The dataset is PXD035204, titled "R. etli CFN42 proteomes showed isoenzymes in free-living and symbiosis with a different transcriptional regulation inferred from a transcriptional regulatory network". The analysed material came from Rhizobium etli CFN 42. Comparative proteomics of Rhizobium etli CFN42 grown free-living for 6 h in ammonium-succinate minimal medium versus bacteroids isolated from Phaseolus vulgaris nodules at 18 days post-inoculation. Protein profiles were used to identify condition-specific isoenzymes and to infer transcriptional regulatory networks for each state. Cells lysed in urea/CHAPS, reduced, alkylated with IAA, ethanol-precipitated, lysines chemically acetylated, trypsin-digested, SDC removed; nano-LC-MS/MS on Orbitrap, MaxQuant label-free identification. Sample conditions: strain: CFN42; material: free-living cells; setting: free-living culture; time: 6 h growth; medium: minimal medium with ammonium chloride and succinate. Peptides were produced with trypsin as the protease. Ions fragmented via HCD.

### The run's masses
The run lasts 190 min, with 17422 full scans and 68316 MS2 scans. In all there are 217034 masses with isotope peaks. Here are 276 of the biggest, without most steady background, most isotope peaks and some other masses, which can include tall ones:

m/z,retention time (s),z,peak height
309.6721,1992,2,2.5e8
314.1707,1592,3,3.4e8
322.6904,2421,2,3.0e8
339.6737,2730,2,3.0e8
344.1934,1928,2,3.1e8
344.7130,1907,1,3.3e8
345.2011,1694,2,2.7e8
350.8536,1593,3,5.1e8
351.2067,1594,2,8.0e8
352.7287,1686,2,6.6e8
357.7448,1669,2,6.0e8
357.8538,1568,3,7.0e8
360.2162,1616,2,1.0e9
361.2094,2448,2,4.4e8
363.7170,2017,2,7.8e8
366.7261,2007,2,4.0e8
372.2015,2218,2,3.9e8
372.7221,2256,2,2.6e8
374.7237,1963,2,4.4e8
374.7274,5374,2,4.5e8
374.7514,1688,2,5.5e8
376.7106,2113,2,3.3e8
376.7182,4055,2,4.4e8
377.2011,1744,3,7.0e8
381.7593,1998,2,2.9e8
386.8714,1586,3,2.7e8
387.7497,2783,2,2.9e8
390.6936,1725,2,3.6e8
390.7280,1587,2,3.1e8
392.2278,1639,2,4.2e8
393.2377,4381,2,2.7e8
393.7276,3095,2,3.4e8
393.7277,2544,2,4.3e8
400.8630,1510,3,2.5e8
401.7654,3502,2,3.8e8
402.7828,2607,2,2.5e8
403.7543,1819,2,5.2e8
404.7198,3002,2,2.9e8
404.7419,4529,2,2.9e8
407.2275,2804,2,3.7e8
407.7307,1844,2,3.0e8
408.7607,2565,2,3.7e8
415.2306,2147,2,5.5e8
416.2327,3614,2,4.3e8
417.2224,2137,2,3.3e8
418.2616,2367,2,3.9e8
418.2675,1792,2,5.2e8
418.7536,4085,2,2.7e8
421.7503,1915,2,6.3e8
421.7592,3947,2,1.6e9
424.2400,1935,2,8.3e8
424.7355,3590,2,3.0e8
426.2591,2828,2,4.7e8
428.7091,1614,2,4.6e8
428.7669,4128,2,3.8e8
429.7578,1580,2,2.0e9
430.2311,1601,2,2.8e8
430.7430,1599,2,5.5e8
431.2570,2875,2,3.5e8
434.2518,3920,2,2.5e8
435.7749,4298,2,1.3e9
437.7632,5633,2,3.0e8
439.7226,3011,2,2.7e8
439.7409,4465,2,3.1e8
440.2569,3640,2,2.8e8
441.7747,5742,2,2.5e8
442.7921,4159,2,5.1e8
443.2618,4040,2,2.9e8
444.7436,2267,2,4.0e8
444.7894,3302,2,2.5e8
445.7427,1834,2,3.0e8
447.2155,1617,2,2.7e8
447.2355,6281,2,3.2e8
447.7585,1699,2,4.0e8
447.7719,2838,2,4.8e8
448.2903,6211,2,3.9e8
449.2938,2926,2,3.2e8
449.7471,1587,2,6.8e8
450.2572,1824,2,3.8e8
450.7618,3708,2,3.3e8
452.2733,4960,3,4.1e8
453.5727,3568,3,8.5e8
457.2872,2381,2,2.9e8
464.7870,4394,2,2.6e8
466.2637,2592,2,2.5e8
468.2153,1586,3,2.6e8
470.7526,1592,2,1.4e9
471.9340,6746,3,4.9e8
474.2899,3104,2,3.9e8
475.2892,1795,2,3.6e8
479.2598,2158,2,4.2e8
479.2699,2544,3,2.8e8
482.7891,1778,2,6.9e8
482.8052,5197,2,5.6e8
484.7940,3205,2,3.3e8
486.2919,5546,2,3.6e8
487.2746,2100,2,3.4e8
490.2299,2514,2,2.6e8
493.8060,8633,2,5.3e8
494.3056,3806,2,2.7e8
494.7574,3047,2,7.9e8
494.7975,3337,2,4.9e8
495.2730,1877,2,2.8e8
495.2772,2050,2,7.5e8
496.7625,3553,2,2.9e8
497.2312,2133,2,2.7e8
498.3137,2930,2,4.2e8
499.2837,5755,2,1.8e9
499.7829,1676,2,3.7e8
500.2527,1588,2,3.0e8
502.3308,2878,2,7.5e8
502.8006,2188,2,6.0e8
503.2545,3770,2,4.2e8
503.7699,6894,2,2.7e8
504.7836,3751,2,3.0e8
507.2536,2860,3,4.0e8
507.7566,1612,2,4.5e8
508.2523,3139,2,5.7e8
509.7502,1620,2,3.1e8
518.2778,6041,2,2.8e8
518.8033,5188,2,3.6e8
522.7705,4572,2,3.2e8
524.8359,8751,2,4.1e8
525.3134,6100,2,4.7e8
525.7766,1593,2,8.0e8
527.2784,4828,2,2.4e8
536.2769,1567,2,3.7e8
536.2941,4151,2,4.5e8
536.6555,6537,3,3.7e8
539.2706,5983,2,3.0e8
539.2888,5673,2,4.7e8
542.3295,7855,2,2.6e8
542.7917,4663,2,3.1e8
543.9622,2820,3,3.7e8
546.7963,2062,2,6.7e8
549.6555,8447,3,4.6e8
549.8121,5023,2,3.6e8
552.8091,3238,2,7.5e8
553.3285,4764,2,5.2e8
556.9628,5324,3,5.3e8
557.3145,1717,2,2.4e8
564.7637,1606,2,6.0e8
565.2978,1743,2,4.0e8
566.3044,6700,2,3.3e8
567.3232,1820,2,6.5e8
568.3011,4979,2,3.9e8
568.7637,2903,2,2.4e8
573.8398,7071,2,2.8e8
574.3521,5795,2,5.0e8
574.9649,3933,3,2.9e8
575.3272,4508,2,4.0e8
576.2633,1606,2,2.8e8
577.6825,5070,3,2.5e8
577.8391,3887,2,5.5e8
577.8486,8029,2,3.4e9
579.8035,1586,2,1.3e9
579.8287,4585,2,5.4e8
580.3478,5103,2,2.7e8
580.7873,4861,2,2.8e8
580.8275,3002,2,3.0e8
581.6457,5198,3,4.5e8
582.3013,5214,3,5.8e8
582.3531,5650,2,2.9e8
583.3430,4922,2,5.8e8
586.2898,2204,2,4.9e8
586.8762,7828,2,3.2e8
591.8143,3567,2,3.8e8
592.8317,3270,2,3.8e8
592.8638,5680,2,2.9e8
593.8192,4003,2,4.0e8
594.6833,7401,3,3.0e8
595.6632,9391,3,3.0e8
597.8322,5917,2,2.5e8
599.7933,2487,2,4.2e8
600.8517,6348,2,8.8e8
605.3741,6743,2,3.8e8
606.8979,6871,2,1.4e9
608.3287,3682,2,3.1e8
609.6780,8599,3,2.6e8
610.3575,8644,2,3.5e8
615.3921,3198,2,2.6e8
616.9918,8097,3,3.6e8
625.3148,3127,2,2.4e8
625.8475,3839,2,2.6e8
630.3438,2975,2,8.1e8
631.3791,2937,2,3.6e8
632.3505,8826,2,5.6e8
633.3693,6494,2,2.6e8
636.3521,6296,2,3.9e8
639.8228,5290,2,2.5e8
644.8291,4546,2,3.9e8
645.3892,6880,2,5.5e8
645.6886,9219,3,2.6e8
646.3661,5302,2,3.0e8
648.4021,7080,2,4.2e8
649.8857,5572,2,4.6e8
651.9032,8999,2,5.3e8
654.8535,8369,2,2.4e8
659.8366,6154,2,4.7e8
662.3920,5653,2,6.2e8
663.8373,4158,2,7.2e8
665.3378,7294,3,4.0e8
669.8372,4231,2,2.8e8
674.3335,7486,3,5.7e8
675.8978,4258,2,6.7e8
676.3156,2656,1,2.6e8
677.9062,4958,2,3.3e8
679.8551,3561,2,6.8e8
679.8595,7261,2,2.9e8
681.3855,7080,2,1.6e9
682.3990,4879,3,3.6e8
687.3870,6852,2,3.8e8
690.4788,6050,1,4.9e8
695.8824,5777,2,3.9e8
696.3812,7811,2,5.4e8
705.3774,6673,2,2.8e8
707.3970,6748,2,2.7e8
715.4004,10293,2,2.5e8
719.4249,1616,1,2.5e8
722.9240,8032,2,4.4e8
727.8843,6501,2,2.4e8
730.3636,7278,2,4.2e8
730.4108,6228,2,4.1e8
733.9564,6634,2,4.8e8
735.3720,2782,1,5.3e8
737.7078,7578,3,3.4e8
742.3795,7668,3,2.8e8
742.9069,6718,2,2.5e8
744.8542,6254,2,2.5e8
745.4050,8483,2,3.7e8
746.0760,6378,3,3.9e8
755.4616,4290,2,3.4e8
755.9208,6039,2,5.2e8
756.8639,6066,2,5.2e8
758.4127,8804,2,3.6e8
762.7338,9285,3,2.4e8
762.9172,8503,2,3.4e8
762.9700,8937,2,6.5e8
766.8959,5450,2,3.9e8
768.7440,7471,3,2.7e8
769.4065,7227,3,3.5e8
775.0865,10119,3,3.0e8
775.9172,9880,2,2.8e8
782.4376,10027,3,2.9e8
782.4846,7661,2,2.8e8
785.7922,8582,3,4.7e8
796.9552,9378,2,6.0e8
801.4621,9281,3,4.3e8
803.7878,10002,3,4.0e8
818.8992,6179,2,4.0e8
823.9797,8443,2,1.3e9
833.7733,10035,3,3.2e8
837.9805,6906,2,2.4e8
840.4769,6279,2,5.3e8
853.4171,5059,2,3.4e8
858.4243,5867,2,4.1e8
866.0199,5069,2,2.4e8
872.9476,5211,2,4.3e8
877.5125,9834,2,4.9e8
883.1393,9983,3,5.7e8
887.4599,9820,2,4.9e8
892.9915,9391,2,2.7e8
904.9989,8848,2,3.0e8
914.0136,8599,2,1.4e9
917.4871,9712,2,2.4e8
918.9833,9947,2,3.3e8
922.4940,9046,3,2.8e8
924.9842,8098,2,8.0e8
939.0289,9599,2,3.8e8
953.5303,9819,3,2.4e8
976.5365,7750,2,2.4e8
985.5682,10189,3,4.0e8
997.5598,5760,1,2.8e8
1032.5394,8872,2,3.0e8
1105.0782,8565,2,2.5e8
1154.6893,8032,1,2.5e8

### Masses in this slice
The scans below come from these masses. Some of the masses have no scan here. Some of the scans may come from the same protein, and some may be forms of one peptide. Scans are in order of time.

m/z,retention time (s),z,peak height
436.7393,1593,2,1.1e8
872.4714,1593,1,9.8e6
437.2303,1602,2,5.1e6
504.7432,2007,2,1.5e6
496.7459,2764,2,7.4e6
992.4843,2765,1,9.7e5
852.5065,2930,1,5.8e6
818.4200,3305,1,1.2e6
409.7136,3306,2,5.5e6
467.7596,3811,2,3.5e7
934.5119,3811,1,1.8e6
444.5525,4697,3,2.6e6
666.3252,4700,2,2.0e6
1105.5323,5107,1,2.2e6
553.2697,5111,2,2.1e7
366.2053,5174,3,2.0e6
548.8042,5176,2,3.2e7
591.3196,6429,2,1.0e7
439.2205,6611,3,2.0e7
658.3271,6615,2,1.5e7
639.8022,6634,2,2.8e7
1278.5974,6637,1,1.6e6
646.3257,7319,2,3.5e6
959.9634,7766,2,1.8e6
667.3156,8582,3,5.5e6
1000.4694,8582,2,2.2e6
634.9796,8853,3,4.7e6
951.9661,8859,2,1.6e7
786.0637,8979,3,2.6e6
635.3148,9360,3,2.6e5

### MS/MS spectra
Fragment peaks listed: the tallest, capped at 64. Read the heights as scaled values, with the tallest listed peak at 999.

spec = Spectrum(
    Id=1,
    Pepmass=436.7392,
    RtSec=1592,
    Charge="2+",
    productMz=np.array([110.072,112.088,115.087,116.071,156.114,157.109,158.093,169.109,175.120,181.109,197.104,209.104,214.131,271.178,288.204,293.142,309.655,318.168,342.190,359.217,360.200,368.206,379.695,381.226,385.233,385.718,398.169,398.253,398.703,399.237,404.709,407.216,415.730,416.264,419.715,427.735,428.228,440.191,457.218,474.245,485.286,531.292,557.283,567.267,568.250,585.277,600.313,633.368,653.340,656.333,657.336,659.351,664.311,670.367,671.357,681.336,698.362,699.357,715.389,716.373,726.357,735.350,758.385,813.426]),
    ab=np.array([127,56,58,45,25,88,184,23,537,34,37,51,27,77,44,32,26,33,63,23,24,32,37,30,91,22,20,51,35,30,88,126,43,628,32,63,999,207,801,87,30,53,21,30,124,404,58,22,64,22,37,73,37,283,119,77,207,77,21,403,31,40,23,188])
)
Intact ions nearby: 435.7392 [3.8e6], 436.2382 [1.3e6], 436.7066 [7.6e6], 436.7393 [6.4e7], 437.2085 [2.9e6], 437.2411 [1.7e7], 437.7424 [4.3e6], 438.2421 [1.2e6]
Best match: RGQDQLR
Est. probability: 0.99
Other candidates: -
Marked peaks: 428.228 = prec-NH3++; 457.218 = b4; 416.264 = y3; 175.120 = y1; 585.277 = b5; 716.373 = y6; 670.367 = a6; 698.362 = b6; 440.191 = b4-NH3; 158.093 = y1-NH3; 568.250 = b5-NH3; 157.109 = y1-H2O; 271.178 = y2-NH3; 681.336 = b6-NH3; 659.351 = y5; 342.190 = b3; 427.735 = prec-H2O++; 112.088 = imm(R-NH3); 531.292 = y4; 398.253 = y3-H2O; 288.204 = y2; 197.104 = b2-NH3; 293.142 = b5++; 567.267 = b5-H2O; 399.237 = y3-NH3; 214.131 = b2; 557.283 = a5

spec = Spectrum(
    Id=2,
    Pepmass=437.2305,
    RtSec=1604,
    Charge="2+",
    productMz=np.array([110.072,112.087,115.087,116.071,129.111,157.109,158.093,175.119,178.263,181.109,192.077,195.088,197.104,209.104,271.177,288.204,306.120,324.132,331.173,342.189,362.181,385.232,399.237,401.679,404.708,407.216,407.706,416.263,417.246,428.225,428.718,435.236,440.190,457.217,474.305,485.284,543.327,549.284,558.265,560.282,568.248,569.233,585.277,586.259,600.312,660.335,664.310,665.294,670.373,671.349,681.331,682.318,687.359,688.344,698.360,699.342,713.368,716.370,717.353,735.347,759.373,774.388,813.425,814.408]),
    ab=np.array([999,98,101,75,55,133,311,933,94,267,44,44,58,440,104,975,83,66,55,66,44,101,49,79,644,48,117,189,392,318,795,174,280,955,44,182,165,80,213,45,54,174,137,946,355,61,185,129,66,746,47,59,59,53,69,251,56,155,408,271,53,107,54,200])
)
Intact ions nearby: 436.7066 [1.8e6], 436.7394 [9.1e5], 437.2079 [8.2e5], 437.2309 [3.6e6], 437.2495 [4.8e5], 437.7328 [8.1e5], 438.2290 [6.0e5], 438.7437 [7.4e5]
Relative to scan 1, this peptide measures about 0.98 Da heavier. The peaks in common include that scan's b3, b4, y1 and y2. Shifted by that mass: that scan's b5 to 586.259, b6 to 699.342, y3 to 417.246, y5 to 660.335, y6 to 717.353.
Best match: RGQDQ[Deamidated]LR
Est. probability: 0.99
Other candidates: -
Marked peaks: 288.204 = y2; 457.217 = b4; 586.259 = b5; 175.119 = y1; 428.718 = prec-NH3++; 671.349 = a6; 717.353 = y6; 417.246 = y3; 428.225 = prec-H2O++; 158.093 = y1-NH3; 440.190 = b4-NH3; 699.342 = b6; 558.265 = a5; 569.233 = b5-NH3; 157.109 = y1-H2O; 271.177 = y2-NH3; 112.087 = imm(R-NH3); 342.189 = b3; 660.335 = y5; 682.318 = b6-NH3; 197.104 = b2-NH3; 568.248 = b5-H2O; 399.237 = y3-H2O; 681.331 = b6-H2O

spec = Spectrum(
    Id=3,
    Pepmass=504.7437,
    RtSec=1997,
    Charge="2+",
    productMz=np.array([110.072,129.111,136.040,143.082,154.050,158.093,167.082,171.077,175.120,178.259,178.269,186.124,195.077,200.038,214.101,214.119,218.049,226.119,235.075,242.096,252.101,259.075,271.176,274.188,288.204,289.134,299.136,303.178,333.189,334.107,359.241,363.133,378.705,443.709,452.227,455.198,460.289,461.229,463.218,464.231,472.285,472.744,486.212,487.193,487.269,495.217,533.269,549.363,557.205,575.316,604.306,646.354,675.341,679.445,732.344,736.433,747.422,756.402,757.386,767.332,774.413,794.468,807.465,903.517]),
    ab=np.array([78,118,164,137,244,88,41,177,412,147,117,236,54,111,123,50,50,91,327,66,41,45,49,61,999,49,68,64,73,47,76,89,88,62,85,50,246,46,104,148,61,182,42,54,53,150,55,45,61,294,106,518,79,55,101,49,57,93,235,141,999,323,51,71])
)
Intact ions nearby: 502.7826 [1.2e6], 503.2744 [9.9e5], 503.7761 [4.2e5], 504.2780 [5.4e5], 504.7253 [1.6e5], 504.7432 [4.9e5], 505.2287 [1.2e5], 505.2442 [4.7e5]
Best match: SM[Oxidation]QADTALR
Est. probability: 0.99
Other candidates: -
Marked peaks: 288.204 = y2; 774.413 = y7; 646.354 = y6; 175.120 = y1; 235.075 = b2; 575.316 = y5; 460.289 = y4; 757.386 = y7-NH3; 472.744 = prec-CH4SO++; 171.077 = b2-CH4SO; 756.402 = y7-H2O; 363.133 = b3; 378.705 = y7-H2O++; 158.093 = y1-NH3; 452.227 = y8-H2O++; 359.241 = y3; 299.136 = b3-CH4SO; 271.176 = y2-NH3; 461.229 = y8++

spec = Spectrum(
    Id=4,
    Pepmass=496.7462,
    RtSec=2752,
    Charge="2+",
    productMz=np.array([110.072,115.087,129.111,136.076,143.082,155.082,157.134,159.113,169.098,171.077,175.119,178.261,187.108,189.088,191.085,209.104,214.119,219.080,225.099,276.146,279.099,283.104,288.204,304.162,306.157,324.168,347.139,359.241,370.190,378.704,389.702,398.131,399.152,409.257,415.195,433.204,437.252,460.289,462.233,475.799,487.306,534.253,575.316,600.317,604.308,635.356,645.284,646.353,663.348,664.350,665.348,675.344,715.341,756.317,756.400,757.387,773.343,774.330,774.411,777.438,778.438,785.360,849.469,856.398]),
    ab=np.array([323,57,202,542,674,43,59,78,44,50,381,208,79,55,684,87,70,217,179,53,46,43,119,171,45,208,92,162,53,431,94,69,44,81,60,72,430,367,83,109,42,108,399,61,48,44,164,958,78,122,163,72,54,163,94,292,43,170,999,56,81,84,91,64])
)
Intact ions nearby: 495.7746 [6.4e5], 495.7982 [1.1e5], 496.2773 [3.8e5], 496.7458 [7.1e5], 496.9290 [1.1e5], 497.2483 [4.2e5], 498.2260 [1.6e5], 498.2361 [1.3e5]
Against scan 3, the neutral mass is about 16.00 Da lighter. Shared peaks include that scan's y1, y2, y3, y4, y5, y6 and y7. Shifted by that mass: scan 3's b2 to 219.080, b3 to 347.139.
Best match: SMQADTALR
Est. probability: 0.99
Other candidates: -
Marked peaks: 774.411 = y7; 646.353 = y6; 191.085 = a2; 378.704 = y7-H2O++; 575.316 = y5; 175.119 = y1; 460.289 = y4; 757.387 = y7-NH3; 219.080 = b2; 359.241 = y3; 288.204 = y2; 756.400 = y7-H2O; 347.139 = b3

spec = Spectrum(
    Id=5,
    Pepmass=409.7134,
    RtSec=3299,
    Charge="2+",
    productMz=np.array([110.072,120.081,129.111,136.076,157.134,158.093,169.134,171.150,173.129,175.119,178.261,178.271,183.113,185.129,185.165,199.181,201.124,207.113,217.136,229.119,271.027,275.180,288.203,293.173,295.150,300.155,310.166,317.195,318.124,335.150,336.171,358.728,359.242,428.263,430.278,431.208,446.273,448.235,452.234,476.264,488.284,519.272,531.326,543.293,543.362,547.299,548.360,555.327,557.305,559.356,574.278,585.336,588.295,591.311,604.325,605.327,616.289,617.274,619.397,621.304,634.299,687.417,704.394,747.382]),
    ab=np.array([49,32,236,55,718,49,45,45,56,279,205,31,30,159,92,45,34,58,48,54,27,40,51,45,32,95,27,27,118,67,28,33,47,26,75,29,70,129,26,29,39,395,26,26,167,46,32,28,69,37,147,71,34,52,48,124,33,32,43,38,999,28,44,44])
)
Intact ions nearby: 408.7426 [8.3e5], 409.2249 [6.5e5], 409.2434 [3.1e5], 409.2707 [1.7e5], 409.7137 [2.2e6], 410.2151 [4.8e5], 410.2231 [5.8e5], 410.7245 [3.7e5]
Best match: ALDALC[Carbamidomethyl]R
Est. probability: 0.99
Other candidates: -
Marked peaks: 634.299 = y5; 157.134 = a2; 519.272 = y4; 175.119 = y1; 185.129 = b2; 448.235 = y3; 318.124 = y2-NH3; 300.155 = b3; 335.150 = y2; 229.119 = int(LD); 158.093 = y1-NH3; 747.382 = y6; 201.124 = int(LD-CO); 616.289 = y5-H2O; 617.274 = y5-NH3; 431.208 = y3-NH3

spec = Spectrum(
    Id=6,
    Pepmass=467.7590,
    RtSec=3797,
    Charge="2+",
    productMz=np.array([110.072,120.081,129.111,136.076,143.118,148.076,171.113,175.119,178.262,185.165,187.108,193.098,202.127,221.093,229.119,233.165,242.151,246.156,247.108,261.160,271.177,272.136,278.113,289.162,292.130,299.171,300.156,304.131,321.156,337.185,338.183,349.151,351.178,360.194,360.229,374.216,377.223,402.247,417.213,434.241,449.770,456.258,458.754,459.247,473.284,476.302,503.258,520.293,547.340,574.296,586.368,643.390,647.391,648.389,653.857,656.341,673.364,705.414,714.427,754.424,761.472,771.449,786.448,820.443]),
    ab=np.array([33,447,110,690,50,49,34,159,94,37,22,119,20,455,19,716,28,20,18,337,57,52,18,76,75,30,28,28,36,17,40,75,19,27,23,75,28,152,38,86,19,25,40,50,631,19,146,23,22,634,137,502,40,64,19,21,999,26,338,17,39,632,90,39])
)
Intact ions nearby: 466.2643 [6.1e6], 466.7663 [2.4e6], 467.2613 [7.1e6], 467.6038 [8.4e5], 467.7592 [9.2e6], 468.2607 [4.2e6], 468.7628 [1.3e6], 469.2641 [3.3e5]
Best match: YGAGIAINR
Est. probability: 0.99
Other candidates: -
Marked peaks: 136.076 = imm(Y); 771.449 = y8; 473.284 = y4; 643.390 = y6; 221.093 = b2; 714.427 = y7; 175.119 = y1; 402.247 = y3; 586.368 = y5; 193.098 = a2; 289.162 = y2; 349.151 = b4; 292.130 = b3; 272.136 = y2-NH3; 143.118 = int(GI-CO); 459.247 = prec-NH3++; 458.754 = prec-H2O++; 321.156 = a4; 171.113 = int(GI); 299.171 = int(AIN); 242.151 = int(AGI); 456.258 = y4-NH3; 754.424 = y8-NH3
Likely also present: FLVAEQAR (2+), giving 246.156 = y2; 261.160 = b2; 360.229 = b3; 374.216 = y3; 503.258 = y4; 574.296 = y5; 673.364 = y6; 786.448 = y7

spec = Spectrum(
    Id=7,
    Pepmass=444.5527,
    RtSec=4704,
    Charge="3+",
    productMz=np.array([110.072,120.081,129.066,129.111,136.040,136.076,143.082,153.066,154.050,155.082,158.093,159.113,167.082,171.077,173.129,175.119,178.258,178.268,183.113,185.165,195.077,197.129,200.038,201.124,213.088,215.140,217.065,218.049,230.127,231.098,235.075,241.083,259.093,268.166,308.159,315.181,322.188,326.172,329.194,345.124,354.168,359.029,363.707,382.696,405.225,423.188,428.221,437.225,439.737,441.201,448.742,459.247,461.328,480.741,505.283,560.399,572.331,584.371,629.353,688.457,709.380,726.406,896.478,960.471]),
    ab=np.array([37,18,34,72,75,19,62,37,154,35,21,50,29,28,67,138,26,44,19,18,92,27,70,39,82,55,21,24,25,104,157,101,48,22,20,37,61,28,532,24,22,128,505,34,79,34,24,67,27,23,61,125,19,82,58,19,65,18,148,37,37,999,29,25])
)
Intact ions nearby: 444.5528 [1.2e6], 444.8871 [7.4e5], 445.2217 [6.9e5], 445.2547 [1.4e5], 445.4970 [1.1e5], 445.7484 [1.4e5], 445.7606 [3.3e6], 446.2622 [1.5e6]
Best match: EEISM[Oxidation]PGLHFR
Est. probability: 0.99
Other candidates: -
Marked peaks: 726.406 = y6; 363.707 = y6++; 235.075 = int(SM[Oxidation]); 629.353 = y5; 175.119 = y1; 459.247 = y3; 231.098 = a2; 241.083 = b2-H2O; 480.741 = y8++; 405.225 = y7-CH4SO++; 173.129 = int(IS-CO); 437.225 = y7++; 572.331 = y4; 322.188 = y2; 448.742 = y8-CH4SO++; 259.093 = b2; 201.124 = int(IS); 110.072 = imm(H); 709.380 = y6-NH3; 315.181 = y5++; 155.082 = int(PG); 896.478 = y8-CH4SO; 960.471 = y8; 230.127 = y3++; 441.201 = b4-H2O; 354.168 = b3-H2O; 268.166 = int(PGL); 158.093 = y1-NH3; 217.065 = int(SM[Oxidation]-H2O); 183.113 = int(IS-H2O); 120.081 = imm(F)

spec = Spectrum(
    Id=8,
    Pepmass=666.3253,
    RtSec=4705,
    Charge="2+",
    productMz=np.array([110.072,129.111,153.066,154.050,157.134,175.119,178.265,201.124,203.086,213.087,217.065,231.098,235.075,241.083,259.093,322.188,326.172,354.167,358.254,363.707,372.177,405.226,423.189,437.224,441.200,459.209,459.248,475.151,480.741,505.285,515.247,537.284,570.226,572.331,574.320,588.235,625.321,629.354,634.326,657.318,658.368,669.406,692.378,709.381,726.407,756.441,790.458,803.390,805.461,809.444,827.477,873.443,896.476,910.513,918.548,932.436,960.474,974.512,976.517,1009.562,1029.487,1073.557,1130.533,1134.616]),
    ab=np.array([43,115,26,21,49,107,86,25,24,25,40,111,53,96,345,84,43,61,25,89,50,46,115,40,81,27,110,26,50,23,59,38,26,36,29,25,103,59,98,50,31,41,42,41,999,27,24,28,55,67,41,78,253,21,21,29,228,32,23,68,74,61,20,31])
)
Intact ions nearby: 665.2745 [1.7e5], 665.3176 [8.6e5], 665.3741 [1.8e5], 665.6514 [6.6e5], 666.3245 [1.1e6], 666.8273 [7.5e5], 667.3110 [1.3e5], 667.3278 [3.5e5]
Same neutral mass as scan 7, in a different charge state and at about the same time. The peaks in common include that scan's y3, y4, y5, y6, y6++, y7++, y8 and y8++.
Best match: EEISM[Oxidation]PGLHFR
Est. probability: 0.99
Other candidates: -
Marked peaks: 726.407 = y6; 259.093 = b2; 896.476 = y8-CH4SO; 960.474 = y8; 231.098 = a2; 459.248 = y3; 175.119 = y1; 634.326 = prec-CH4SO++; 241.083 = b2-H2O; 363.707 = y6++; 322.188 = y2; 441.200 = b4-H2O; 873.443 = y7; 1009.562 = y9-CH4SO; 809.444 = y7-CH4SO; 354.167 = b3-H2O; 1073.557 = y9; 629.354 = y5; 235.075 = int(SM[Oxidation]); 372.177 = b3; 480.741 = y8++; 657.318 = prec-H2O++; 405.226 = y7-CH4SO++; 110.072 = imm(H); 709.381 = y6-NH3; 437.224 = y7++; 217.065 = int(SM[Oxidation]-H2O); 537.284 = y9++; 572.331 = y4; 459.209 = b4; 201.124 = int(IS); 588.235 = b5-H2O; 505.285 = y9-CH4SO++

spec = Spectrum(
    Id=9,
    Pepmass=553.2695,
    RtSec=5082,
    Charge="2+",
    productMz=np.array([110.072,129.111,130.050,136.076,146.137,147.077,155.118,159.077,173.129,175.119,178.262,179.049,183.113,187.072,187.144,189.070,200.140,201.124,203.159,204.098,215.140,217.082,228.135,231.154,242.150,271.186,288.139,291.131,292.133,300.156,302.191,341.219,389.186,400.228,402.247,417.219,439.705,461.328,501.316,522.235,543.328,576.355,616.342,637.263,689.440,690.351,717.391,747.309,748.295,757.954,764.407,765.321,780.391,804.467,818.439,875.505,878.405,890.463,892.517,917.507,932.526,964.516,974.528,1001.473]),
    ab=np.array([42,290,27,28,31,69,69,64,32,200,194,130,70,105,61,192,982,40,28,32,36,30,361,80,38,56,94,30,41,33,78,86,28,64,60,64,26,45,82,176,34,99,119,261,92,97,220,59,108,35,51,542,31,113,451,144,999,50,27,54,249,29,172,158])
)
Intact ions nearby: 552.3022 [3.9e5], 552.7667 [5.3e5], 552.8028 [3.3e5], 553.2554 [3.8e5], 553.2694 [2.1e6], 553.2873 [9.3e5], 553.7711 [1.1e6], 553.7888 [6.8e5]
Best match: NIIQDTMDR
Est. probability: 0.99
Other candidates: -
Marked peaks: 878.405 = y7; 200.140 = a2; 765.321 = y6; 228.135 = b2; 637.263 = y5; 175.119 = y1; 522.235 = y4; 748.295 = y6-NH3; 341.219 = b3; 747.309 = y6-H2O; 242.150 = int(IQ); 217.082 = int(DT); 439.705 = y7++

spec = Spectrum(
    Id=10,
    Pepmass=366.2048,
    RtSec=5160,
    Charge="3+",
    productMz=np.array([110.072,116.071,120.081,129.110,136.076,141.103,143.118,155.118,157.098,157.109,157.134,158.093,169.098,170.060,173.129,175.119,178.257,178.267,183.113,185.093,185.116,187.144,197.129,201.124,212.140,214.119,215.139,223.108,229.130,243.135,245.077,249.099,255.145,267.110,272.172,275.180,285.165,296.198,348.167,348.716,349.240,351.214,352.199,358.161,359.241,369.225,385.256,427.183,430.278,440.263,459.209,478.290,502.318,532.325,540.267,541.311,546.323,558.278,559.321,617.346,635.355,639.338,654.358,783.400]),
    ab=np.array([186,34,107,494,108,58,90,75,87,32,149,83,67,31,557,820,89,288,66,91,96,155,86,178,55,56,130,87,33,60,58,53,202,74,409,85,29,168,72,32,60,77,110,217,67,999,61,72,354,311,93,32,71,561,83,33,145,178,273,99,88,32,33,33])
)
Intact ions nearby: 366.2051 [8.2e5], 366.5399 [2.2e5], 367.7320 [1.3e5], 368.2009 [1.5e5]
Best match: VTIEDVAPPR
Est. probability: 0.99
Other candidates: -
Marked peaks: 369.225 = y3; 175.119 = y1; 173.129 = a2; 272.172 = y2; 440.263 = y4; 358.161 = int(IED); 255.145 = y2-NH3; 201.124 = b2; 558.278 = b5; 296.198 = b3-H2O; 187.144 = int(TI-CO); 215.139 = int(TI); 352.199 = y3-NH3; 185.116 = y3++; 459.209 = int(TIED); 197.129 = int(TI-H2O); 540.267 = b5-H2O; 158.093 = y1-NH3; 351.214 = y3-H2O; 169.098 = int(AP); 183.113 = b2-H2O; 243.135 = int(IE); 141.103 = int(AP-CO); 245.077 = int(ED); 654.358 = y6; 783.400 = y7; 639.338 = b6-H2O; 157.109 = y1-H2O

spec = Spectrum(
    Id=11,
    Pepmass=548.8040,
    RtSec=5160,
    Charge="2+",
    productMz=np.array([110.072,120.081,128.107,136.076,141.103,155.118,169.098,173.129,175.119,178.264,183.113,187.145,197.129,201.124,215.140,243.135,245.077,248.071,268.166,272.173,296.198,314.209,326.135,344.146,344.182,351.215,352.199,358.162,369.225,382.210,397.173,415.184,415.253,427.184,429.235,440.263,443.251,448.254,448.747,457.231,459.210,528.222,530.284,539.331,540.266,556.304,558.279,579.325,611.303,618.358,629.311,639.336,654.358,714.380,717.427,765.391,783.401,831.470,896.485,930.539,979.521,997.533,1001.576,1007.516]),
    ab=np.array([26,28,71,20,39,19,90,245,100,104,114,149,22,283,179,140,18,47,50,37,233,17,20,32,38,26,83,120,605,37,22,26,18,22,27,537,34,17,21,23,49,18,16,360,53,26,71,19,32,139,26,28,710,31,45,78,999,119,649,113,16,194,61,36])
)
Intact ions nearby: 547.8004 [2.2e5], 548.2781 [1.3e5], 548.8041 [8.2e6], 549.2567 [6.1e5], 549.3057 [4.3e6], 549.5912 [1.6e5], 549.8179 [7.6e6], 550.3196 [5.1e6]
The same neutral mass as scan 10, at another charge and at about the same time. Recurring here: that scan's b2, b5, y1, y2, y3, y4, y6 and y7.
Best match: VTIEDVAPPR
Est. probability: 0.99
Other candidates: -
Marked peaks: 783.401 = y7; 654.358 = y6; 896.485 = y8; 369.225 = y3; 440.263 = y4; 539.331 = y5; 201.124 = b2; 173.129 = a2; 296.198 = b3-H2O; 997.533 = y9; 215.140 = int(TI); 187.145 = int(TI-CO); 243.135 = int(IE); 358.162 = int(IED); 183.113 = b2-H2O; 175.119 = y1; 169.098 = int(AP); 352.199 = y3-NH3; 765.391 = y7-H2O; 558.279 = b5; 540.266 = b5-H2O; 268.166 = int(VAP); 459.210 = int(TIED); 141.103 = int(AP-CO); 344.182 = int(TIE); 272.173 = y2; 443.251 = b4; 344.146 = int(EDV); 639.336 = b6-H2O; 351.215 = y3-H2O; 415.184 = int(EDVA); 457.231 = int(IEDV); 197.129 = int(TI-H2O); 448.747 = y8++; 326.135 = int(EDV-H2O); 245.077 = int(ED); 415.253 = a4; 314.209 = b3; 979.521 = y9-H2O; 530.284 = a5

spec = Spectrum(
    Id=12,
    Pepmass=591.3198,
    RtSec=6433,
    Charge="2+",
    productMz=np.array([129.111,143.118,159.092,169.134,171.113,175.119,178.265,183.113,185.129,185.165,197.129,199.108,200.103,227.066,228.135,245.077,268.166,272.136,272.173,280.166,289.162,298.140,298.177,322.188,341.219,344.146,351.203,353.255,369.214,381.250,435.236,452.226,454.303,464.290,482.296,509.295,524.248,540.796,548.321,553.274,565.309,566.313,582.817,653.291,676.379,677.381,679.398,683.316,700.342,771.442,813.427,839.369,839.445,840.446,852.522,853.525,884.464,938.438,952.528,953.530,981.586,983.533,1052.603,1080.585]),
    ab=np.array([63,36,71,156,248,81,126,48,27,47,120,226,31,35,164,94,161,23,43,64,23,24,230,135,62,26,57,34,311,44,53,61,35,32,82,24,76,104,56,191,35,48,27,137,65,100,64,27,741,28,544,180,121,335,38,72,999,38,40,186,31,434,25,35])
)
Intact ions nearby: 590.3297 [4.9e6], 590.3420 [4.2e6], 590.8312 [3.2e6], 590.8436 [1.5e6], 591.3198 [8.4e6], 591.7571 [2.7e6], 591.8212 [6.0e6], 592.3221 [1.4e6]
Best match: TPVAIFTYNR
Est. probability: 0.99
Other candidates: -
Marked peaks: 884.464 = y7; 700.342 = y5; 813.427 = y6; 983.533 = y8; 369.214 = b4; 171.113 = a2; 298.177 = b3; 199.108 = b2; 553.274 = y4; 268.166 = int(PVA); 169.134 = int(PV-CO); 197.129 = int(PV); 540.796 = y9++; 482.296 = b5; 175.119 = y1; 280.166 = b3-H2O; 452.226 = y3; 351.203 = b4-H2O; 381.250 = int(PVAI); 1080.585 = y9; 454.303 = a5; 464.290 = b5-H2O; 185.129 = int(AI); 683.316 = y5-NH3; 289.162 = y2; 272.136 = y2-NH3
Likely also present: GAVIYQIYPR (2+), giving 228.135 = b3; 272.173 = y2; 341.219 = b4; 435.236 = y3; 548.321 = y4; 676.379 = y5; 839.445 = y6; 952.528 = y7

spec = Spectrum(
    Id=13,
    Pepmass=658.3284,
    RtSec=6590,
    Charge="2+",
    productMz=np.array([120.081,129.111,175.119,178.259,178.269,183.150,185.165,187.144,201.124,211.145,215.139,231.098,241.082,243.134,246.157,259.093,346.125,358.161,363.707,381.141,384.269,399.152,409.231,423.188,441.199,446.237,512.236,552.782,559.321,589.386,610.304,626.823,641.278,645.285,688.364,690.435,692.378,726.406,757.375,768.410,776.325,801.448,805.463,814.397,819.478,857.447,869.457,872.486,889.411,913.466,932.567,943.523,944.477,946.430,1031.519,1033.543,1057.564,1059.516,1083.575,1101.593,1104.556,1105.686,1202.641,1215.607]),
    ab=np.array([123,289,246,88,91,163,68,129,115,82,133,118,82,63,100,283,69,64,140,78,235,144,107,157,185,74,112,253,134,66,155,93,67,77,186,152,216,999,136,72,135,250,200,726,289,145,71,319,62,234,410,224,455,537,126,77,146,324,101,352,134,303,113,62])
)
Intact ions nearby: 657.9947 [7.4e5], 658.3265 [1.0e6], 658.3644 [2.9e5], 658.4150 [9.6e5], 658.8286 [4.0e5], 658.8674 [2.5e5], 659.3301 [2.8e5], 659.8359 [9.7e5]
Relative to scan 8, the neutral mass is about 15.99 Da lighter. Shared peaks include scan 8's b2, y1, y6 and y6++. Moved by the same mass: scan 8's y7 to 857.447, y8 to 944.477, y9 to 1057.564.
Best match: EEISMPGLHFR
Est. probability: 0.99
Other candidates: -
Marked peaks: 726.406 = y6; 944.477 = y8; 259.093 = b2; 175.119 = y1; 441.199 = b4-H2O; 1057.564 = y9; 857.447 = y7; 363.707 = y6++; 120.081 = imm(F); 231.098 = a2; 241.082 = b2-H2O

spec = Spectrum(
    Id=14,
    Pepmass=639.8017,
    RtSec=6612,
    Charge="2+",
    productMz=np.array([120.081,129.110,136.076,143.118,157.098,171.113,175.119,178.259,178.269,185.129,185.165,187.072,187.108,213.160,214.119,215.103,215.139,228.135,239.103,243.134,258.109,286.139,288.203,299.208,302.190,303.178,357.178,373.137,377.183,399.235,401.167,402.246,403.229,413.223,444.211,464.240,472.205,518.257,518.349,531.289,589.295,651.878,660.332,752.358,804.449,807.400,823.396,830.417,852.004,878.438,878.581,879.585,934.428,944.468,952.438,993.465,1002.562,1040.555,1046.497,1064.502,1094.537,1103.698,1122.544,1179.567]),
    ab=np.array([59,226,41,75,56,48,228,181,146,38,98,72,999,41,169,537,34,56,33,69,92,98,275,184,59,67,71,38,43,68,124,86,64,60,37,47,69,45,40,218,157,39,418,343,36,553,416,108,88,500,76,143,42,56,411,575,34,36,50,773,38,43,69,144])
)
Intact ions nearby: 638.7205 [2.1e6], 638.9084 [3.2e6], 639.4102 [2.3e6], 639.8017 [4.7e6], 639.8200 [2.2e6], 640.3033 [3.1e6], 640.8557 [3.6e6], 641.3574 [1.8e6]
Best match: DVADAFEEVQR
Est. probability: 0.99
Other candidates: -
Marked peaks: 187.108 = a2; 1064.502 = y9; 993.465 = y8; 807.400 = y6; 215.103 = b2; 878.438 = y7; 660.332 = y5; 175.119 = y1; 531.289 = y4; 401.167 = b4; 286.139 = b3; 258.109 = int(ADA); 402.246 = y3; 143.118 = int(VA-CO); 187.072 = int(AD); 357.178 = int(EVQ); 472.205 = b5; 303.178 = y2; 120.081 = imm(F); 228.135 = int(VQ); 1046.497 = y9-H2O; 171.113 = int(VA); 444.211 = a5
Likely also present: VGGLEAYADDIR (2+), giving 157.098 = b2; 214.119 = b3; 288.203 = y2; 403.229 = y3; 518.257 = y4; 589.295 = y5; 752.358 = y6; 823.396 = y7; 952.438 = y8; 1122.544 = y10; 1179.567 = y11

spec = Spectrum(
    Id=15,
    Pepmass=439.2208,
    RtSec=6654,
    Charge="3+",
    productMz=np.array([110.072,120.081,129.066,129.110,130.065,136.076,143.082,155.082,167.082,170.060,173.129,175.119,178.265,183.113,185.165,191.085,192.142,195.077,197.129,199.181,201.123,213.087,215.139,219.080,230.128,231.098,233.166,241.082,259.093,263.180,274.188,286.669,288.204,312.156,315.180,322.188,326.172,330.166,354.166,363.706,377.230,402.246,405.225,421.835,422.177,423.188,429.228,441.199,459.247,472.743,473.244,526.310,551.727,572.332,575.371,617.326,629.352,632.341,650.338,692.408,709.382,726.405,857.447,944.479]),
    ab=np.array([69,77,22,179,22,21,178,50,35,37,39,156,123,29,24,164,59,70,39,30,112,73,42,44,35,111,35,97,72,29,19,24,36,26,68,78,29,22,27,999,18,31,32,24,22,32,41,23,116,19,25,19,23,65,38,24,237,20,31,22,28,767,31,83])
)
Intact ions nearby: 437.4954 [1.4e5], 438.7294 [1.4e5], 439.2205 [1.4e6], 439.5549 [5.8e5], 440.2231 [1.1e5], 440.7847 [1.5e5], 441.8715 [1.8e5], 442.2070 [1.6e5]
The same neutral mass as scan 13, at another charge. Shared peaks include that scan's b2, y1, y6, y6++, y7 and y8.
Best match: EEISMPGLHFR
Est. probability: 0.99
Other candidates: -
Marked peaks: 363.706 = y6++; 726.405 = y6; 629.352 = y5; 191.085 = int(SM-CO); 175.119 = y1; 459.247 = y3; 201.123 = int(IS); 231.098 = a2; 241.082 = b2-H2O; 944.479 = y8; 322.188 = y2; 120.081 = imm(F); 259.093 = b2; 110.072 = imm(H); 315.180 = y5++; 572.332 = y4; 155.082 = int(PG); 219.080 = int(SM); 429.228 = y7++; 173.129 = int(IS-CO); 230.128 = y3++; 405.225 = int(PGLH); 857.447 = y7; 183.113 = int(IS-H2O); 709.382 = y6-NH3; 354.166 = b3-H2O; 312.156 = int(EIS-H2O); 286.669 = y4++; 441.199 = b4-H2O; 330.166 = int(EIS); 472.743 = y8++

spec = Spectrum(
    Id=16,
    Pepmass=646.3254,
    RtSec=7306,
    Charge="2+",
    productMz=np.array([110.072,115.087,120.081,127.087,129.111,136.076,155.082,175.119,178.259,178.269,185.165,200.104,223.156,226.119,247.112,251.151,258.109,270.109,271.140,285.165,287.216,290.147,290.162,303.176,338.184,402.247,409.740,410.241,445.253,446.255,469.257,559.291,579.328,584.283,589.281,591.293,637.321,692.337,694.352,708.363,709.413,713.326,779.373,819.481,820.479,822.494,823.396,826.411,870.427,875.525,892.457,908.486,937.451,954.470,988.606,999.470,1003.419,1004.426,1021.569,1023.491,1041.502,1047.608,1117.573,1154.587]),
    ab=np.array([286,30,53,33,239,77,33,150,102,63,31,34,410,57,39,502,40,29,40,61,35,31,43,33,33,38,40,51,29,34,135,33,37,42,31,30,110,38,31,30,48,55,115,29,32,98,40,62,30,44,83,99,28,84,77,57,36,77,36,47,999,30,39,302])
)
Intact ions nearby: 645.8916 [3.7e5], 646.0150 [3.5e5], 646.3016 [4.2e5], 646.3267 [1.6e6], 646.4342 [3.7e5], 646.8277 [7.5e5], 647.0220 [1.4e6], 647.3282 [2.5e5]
Best match: HLSQLEDFFR
Est. probability: 0.99
Other candidates: -
Marked peaks: 1041.502 = y8; 251.151 = b2; 223.156 = a2; 1154.587 = y9; 110.072 = imm(H); 175.119 = y1; 469.257 = y3; 637.321 = prec-H2O++; 954.470 = y7; 826.411 = y6; 713.326 = y5; 120.081 = imm(F); 1023.491 = y8-H2O; 584.283 = y4; 823.396 = b7; 579.328 = b5; 338.184 = b3; 708.363 = b6; 937.451 = y7-NH3

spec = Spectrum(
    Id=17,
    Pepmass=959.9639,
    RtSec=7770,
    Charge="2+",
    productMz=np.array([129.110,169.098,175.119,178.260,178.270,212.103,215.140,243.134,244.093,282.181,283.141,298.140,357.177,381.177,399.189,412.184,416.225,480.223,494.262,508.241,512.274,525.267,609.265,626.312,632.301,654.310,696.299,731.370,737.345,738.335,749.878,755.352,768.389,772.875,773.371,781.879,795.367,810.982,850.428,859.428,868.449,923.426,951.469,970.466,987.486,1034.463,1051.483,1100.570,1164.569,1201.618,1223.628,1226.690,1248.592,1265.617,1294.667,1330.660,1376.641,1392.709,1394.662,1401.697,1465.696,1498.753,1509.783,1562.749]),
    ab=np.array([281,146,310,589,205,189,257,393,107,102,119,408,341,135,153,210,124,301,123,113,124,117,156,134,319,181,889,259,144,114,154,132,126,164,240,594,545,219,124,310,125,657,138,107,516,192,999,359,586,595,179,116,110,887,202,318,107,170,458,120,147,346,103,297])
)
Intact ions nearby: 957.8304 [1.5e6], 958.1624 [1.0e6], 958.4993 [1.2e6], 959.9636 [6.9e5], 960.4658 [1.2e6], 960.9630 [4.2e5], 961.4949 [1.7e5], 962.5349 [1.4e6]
Best match: LENPAETLQQVSESAM[Oxidation]R
Est. probability: 0.99
Other candidates: -
Marked peaks: 1051.483 = y9; 696.299 = y6; 1265.617 = y11; 923.426 = y8; 1201.618 = y11-CH4SO; 781.879 = y14++; 1164.569 = y10; 795.367 = y7; 987.486 = y9-CH4SO; 1394.662 = y12; 298.140 = int(PAE); 243.134 = b2; 1100.570 = y10-CH4SO; 1498.753 = y14-CH4SO; 357.177 = b3; 632.301 = y6-CH4SO; 1330.660 = y12-CH4SO; 175.119 = y1; 859.428 = y8-CH4SO; 480.223 = y4; 1562.749 = y14; 731.370 = y7-CH4SO; 215.140 = a2; 773.371 = y14-NH3++; 412.184 = int(ENPA); 1034.463 = y9-NH3; 212.103 = int(NP); 654.310 = b6; 1223.628 = b11; 772.875 = y14-H2O++; 609.265 = y5; 749.878 = y14-CH4SO++; 399.189 = int(PAET); 1465.696 = y13; 169.098 = int(PA); 737.345 = b7-H2O; 626.312 = a6; 755.352 = b7; 868.449 = b8; 416.225 = y4-CH4SO; 850.428 = b8-H2O; 512.274 = int(PAETL); 1401.697 = y13-CH4SO; 283.141 = int(NPA); 525.267 = b5; 738.335 = b7-NH3; 508.241 = b5-NH3; 1248.592 = y11-NH3; 244.093 = int(EN); 1376.641 = y12-H2O

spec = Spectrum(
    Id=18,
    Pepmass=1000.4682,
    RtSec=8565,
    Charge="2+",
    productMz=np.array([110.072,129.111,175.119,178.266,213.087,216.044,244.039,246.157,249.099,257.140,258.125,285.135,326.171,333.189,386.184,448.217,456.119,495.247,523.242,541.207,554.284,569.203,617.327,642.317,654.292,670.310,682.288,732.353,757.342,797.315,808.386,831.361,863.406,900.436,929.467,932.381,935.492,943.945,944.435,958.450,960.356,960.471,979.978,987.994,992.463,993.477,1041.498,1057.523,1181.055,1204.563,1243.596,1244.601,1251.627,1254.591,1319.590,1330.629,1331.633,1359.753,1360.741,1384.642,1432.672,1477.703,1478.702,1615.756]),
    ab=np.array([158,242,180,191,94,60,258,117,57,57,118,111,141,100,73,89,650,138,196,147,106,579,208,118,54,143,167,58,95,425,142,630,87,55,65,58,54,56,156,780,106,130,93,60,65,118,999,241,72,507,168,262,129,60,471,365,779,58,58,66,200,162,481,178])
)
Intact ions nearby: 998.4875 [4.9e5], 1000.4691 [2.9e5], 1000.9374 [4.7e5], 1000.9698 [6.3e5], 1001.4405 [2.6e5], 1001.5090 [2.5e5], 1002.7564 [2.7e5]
Best match: AWQHFSWVPEDLEEAR
Est. probability: 0.99
Other candidates: -
Marked peaks: 958.450 = y8; 1330.629 = y11; 1057.523 = y9; 617.327 = y5; 523.242 = b4; 175.119 = y1; 1243.596 = y10; 1477.703 = y12; 110.072 = imm(H); 670.310 = b5; 326.171 = int(VPE); 495.247 = a4; 258.125 = b2; 642.317 = a5; 246.157 = y2; 757.342 = b6; 863.406 = y14-NH3++; 386.184 = b3; 732.353 = y6

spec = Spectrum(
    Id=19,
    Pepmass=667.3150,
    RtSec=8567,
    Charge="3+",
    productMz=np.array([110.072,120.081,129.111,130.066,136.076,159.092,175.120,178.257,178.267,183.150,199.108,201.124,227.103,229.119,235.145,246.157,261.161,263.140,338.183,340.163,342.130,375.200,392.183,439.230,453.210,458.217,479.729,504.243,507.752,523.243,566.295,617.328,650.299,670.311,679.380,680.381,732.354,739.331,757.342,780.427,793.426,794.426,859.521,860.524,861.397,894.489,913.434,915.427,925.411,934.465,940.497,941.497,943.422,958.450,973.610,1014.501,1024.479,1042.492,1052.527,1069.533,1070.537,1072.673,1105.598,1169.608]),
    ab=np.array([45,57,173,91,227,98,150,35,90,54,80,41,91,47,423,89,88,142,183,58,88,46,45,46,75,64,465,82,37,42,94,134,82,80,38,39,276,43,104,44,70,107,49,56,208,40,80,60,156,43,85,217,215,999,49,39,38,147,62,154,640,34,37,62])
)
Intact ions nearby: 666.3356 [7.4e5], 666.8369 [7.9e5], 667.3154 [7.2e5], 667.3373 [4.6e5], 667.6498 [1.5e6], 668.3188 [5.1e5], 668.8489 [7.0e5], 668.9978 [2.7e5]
Same neutral mass as scan 18, in a different charge state and at about the same time. The peaks in common include that scan's b4, b5, b6, y1, y2, y5, y6 and y8.
Best match: AWQHFSWVPEDLEEAR
Est. probability: 0.99
Other candidates: -
Marked peaks: 958.450 = y8; 479.729 = y8++; 732.354 = y6; 943.422 = b7; 861.397 = y7; 925.411 = b7-H2O; 175.120 = y1; 1042.492 = b8; 617.328 = y5; 757.342 = b6; 159.092 = imm(W); 227.103 = int(PE); 246.157 = y2; 342.130 = int(PED); 504.243 = y4; 670.311 = b5; 199.108 = int(PE-CO); 915.427 = a7; 120.081 = imm(F); 229.119 = int(DL); 375.200 = y3; 110.072 = imm(H); 739.331 = b6-H2O; 523.243 = b4; 201.124 = int(DL-CO); 1014.501 = a8; 1024.479 = b8-H2O

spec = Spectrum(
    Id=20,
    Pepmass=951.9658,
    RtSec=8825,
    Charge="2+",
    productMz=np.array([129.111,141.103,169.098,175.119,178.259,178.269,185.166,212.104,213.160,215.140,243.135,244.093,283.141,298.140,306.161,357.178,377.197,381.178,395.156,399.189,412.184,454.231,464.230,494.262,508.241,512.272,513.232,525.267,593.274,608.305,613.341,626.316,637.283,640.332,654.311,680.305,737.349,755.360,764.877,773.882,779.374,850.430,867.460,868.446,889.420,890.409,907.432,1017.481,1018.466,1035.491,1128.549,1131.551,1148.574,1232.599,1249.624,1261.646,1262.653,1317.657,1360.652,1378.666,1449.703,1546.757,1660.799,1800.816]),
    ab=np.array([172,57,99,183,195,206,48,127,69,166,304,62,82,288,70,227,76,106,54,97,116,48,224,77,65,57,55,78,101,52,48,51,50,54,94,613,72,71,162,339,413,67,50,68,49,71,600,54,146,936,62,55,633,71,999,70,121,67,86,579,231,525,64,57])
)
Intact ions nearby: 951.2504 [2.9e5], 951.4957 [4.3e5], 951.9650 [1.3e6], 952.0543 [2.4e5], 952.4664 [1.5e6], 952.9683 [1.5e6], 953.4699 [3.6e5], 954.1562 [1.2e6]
Relative to scan 17, this peptide measures about 16.00 Da lighter. Shared peaks include scan 17's b2, b3, b5, b6, b7, b8 and y1. Moved by the same mass: scan 17's y4 to 464.230, y5 to 593.274, y6 to 680.305, y7 to 779.374, y8 to 907.432.
Best match: LENPAETLQQVSESAMR
Est. probability: 0.99
Other candidates: -
Marked peaks: 1249.624 = y11; 1035.491 = y9; 1148.574 = y10; 680.305 = y6; 907.432 = y8; 1378.666 = y12; 1546.757 = y14; 779.374 = y7; 773.882 = y14++; 243.135 = b2; 298.140 = int(PAE); 1449.703 = y13; 357.178 = b3; 464.230 = y4; 175.119 = y1; 215.140 = a2; 764.877 = y14-H2O++; 1018.466 = y9-NH3; 212.104 = int(NP); 412.184 = int(ENPA); 593.274 = y5; 169.098 = int(PA); 399.189 = int(PAET); 654.311 = b6; 1360.652 = y12-H2O; 283.141 = int(NPA); 525.267 = b5; 377.197 = y3; 737.349 = b7-H2O; 890.409 = y8-NH3; 1232.599 = y11-NH3; 755.360 = b7; 306.161 = y2; 868.446 = b8; 850.430 = b8-H2O; 508.241 = b5-NH3; 1660.799 = y15; 244.093 = int(EN); 512.272 = int(PAETL); 141.103 = int(PA-CO); 1131.551 = y10-NH3; 640.332 = int(PAETLQ); 1017.481 = y9-H2O; 626.316 = a6; 637.283 = b6-NH3; 889.420 = y8-H2O; 454.231 = b4

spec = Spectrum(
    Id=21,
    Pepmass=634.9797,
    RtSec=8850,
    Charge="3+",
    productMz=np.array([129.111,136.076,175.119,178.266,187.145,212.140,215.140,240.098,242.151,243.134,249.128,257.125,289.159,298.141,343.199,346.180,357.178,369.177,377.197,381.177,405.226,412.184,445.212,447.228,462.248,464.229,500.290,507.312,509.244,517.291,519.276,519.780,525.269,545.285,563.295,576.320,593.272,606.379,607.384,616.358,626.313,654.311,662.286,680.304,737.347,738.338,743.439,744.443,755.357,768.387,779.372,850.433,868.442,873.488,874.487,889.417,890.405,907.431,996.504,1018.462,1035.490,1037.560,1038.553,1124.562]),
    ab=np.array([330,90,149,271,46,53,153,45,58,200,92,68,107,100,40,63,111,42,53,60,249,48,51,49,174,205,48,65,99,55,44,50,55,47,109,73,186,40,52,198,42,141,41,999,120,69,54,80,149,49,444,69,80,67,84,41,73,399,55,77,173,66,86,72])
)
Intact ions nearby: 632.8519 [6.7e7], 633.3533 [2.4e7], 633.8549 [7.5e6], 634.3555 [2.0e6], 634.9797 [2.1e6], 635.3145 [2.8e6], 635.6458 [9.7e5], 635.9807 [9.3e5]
The same neutral mass as scan 20, in a different charge state and at about the same time. Recurring here: scan 20's y1, y3, y4, y5, y6, y7, y8 and y9.
Best match: LENPAETLQQVSESAMR
Est. probability: 0.99
Other candidates: -
Marked peaks: 680.304 = y6; 779.372 = y7; 907.431 = y8; 464.229 = y4; 243.134 = b2; 593.272 = y5; 1035.490 = y9; 215.140 = a2; 175.119 = y1; 755.357 = b7; 654.311 = b6; 737.347 = b7-H2O; 357.178 = b3; 298.141 = int(PAE); 509.244 = y9-H2O++; 868.442 = b8; 1018.462 = y9-NH3; 890.405 = y8-NH3; 1124.562 = b10; 738.338 = b7-NH3; 850.433 = b8-H2O; 257.125 = int(QQ); 242.151 = int(LQ); 996.504 = b9; 525.269 = b5; 377.197 = y3; 445.212 = y8-H2O++; 412.184 = int(ENPA); 626.313 = a6; 889.417 = y8-H2O; 343.199 = int(TLQ)

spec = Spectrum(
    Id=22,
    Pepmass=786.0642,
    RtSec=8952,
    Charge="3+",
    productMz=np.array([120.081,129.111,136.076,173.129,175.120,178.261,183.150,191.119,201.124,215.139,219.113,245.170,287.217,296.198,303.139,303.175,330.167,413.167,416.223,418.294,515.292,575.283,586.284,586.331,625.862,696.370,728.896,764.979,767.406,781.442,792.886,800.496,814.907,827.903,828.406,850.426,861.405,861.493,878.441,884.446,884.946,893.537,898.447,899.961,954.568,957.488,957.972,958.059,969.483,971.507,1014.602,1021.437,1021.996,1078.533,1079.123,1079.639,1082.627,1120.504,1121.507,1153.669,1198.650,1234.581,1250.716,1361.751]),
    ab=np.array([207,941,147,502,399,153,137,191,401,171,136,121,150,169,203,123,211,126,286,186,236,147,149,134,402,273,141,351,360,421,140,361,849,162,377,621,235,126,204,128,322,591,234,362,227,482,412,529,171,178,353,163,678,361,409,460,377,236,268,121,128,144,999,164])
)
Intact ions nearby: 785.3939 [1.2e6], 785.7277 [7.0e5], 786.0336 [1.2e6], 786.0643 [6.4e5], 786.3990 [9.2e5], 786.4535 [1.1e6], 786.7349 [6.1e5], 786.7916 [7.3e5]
Relative to scan 14, this peptide measures about 1077.58 Da heavier. Shared peaks include scan 14's y1, y2 and y7.
Best match: VTIEDVAPPRDVADAFEEVQR
Est. probability: 0.90
Other candidates: -
Marked peaks: 814.907 = y14++; 1021.996 = y18++; 850.426 = y15++; 173.129 = a2; 201.124 = b2; 175.120 = y1; 899.961 = y16++; 1078.533 = y19++; 861.405 = y7-NH3; 120.081 = imm(F); 878.441 = y7; 296.198 = b3-H2O; 303.175 = y2
Likely also present: LWHEDFEPTTEAMASSVFTR (3+), giving 696.370 = y6; 767.406 = y7; 898.447 = y8; 969.483 = y9

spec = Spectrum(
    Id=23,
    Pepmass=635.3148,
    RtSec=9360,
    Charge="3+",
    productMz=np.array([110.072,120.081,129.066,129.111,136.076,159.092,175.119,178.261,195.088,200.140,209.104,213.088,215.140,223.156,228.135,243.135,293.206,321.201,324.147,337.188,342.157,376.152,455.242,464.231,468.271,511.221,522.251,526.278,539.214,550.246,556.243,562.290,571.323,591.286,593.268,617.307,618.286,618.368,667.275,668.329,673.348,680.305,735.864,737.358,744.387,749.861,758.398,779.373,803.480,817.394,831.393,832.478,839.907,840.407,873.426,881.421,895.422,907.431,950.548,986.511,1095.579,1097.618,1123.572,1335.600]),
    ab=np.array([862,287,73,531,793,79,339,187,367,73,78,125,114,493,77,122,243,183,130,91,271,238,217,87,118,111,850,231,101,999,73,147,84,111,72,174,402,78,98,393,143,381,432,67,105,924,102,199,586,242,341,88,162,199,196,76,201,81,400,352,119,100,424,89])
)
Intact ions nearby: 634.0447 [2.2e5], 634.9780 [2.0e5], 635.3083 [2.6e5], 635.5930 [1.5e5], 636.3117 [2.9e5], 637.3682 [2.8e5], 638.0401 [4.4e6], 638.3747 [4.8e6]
Best match: LENPAETLQQVSESAMR as its M+1 isotope
Est. probability: 0.90
Other candidates: -
Marked peaks: 680.305 = y6; 175.119 = y1; 895.422 = y16++; 779.373 = y7; 243.135 = b2; 215.140 = a2; 464.231 = y4; 907.431 = y8; 593.268 = y5

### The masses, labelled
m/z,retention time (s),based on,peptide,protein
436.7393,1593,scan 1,RGQDQLR,hflK
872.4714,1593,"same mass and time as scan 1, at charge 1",RGQDQLR,hflK
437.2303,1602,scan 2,RGQDQ[Deamidated]LR,hflK
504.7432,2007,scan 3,SM[Oxidation]QADTALR,Probable hemolysin protein (Q2KC73)
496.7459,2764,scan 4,SMQADTALR,Probable hemolysin protein (Q2KC73)
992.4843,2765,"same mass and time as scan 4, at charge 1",SMQADTALR,Probable hemolysin protein (Q2KC73)
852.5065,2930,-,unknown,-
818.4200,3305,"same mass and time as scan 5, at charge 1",ALDALC[Carbamidomethyl]R,Probable hemolysin protein (Q2KC73)
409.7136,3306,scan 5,ALDALC[Carbamidomethyl]R,Probable hemolysin protein (Q2KC73)
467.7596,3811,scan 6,YGAGIAINR,hflK
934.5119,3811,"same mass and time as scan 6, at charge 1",YGAGIAINR,hflK
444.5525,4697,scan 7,EEISM[Oxidation]PGLHFR,hflK
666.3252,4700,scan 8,EEISM[Oxidation]PGLHFR,hflK
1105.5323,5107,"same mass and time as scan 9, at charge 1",NIIQDTMDR,hflK
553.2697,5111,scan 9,NIIQDTMDR,hflK
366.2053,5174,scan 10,VTIEDVAPPR,hflK
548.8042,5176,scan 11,VTIEDVAPPR,hflK
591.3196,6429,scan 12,TPVAIFTYNR,Probable hemolysin protein (Q2KC73)
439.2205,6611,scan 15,EEISMPGLHFR,hflK
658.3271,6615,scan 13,EEISMPGLHFR,hflK
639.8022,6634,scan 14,DVADAFEEVQR,hflK
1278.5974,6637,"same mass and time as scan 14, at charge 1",DVADAFEEVQR,hflK
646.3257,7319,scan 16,HLSQLEDFFR,Probable hemolysin protein (Q2KC73)
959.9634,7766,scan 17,LENPAETLQQVSESAM[Oxidation]R,hflK
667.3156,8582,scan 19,AWQHFSWVPEDLEEAR,Probable hemolysin protein (Q2KC73)
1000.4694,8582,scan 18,AWQHFSWVPEDLEEAR,Probable hemolysin protein (Q2KC73)
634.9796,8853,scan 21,LENPAETLQQVSESAMR,hflK
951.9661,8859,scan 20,LENPAETLQQVSESAMR,hflK
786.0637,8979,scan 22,VTIEDVAPPRDVADAFEEVQR,hflK
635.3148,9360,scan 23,LENPAETLQQVSESAMR as its M+1 isotope,hflK

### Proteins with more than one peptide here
- Scans 1, 2, 6, 7, 8, 9, 10, 11, 13, 14, 15, 17, 20, 21, 22 and 23: 8 peptides of Protein HflK (hflK, Q2K6H0). These scans cover residues 46-52, 99-109, 169-185 and 210-248 of its 362 residues.
- Scans 3, 4, 5, 12, 16, 18 and 19: 5 peptides of Probable hemolysin protein (RHE_CH00749, Q2KC73). These scans cover residues 5-14, 21-27, 162-177 and 279-297 of its 323 residues.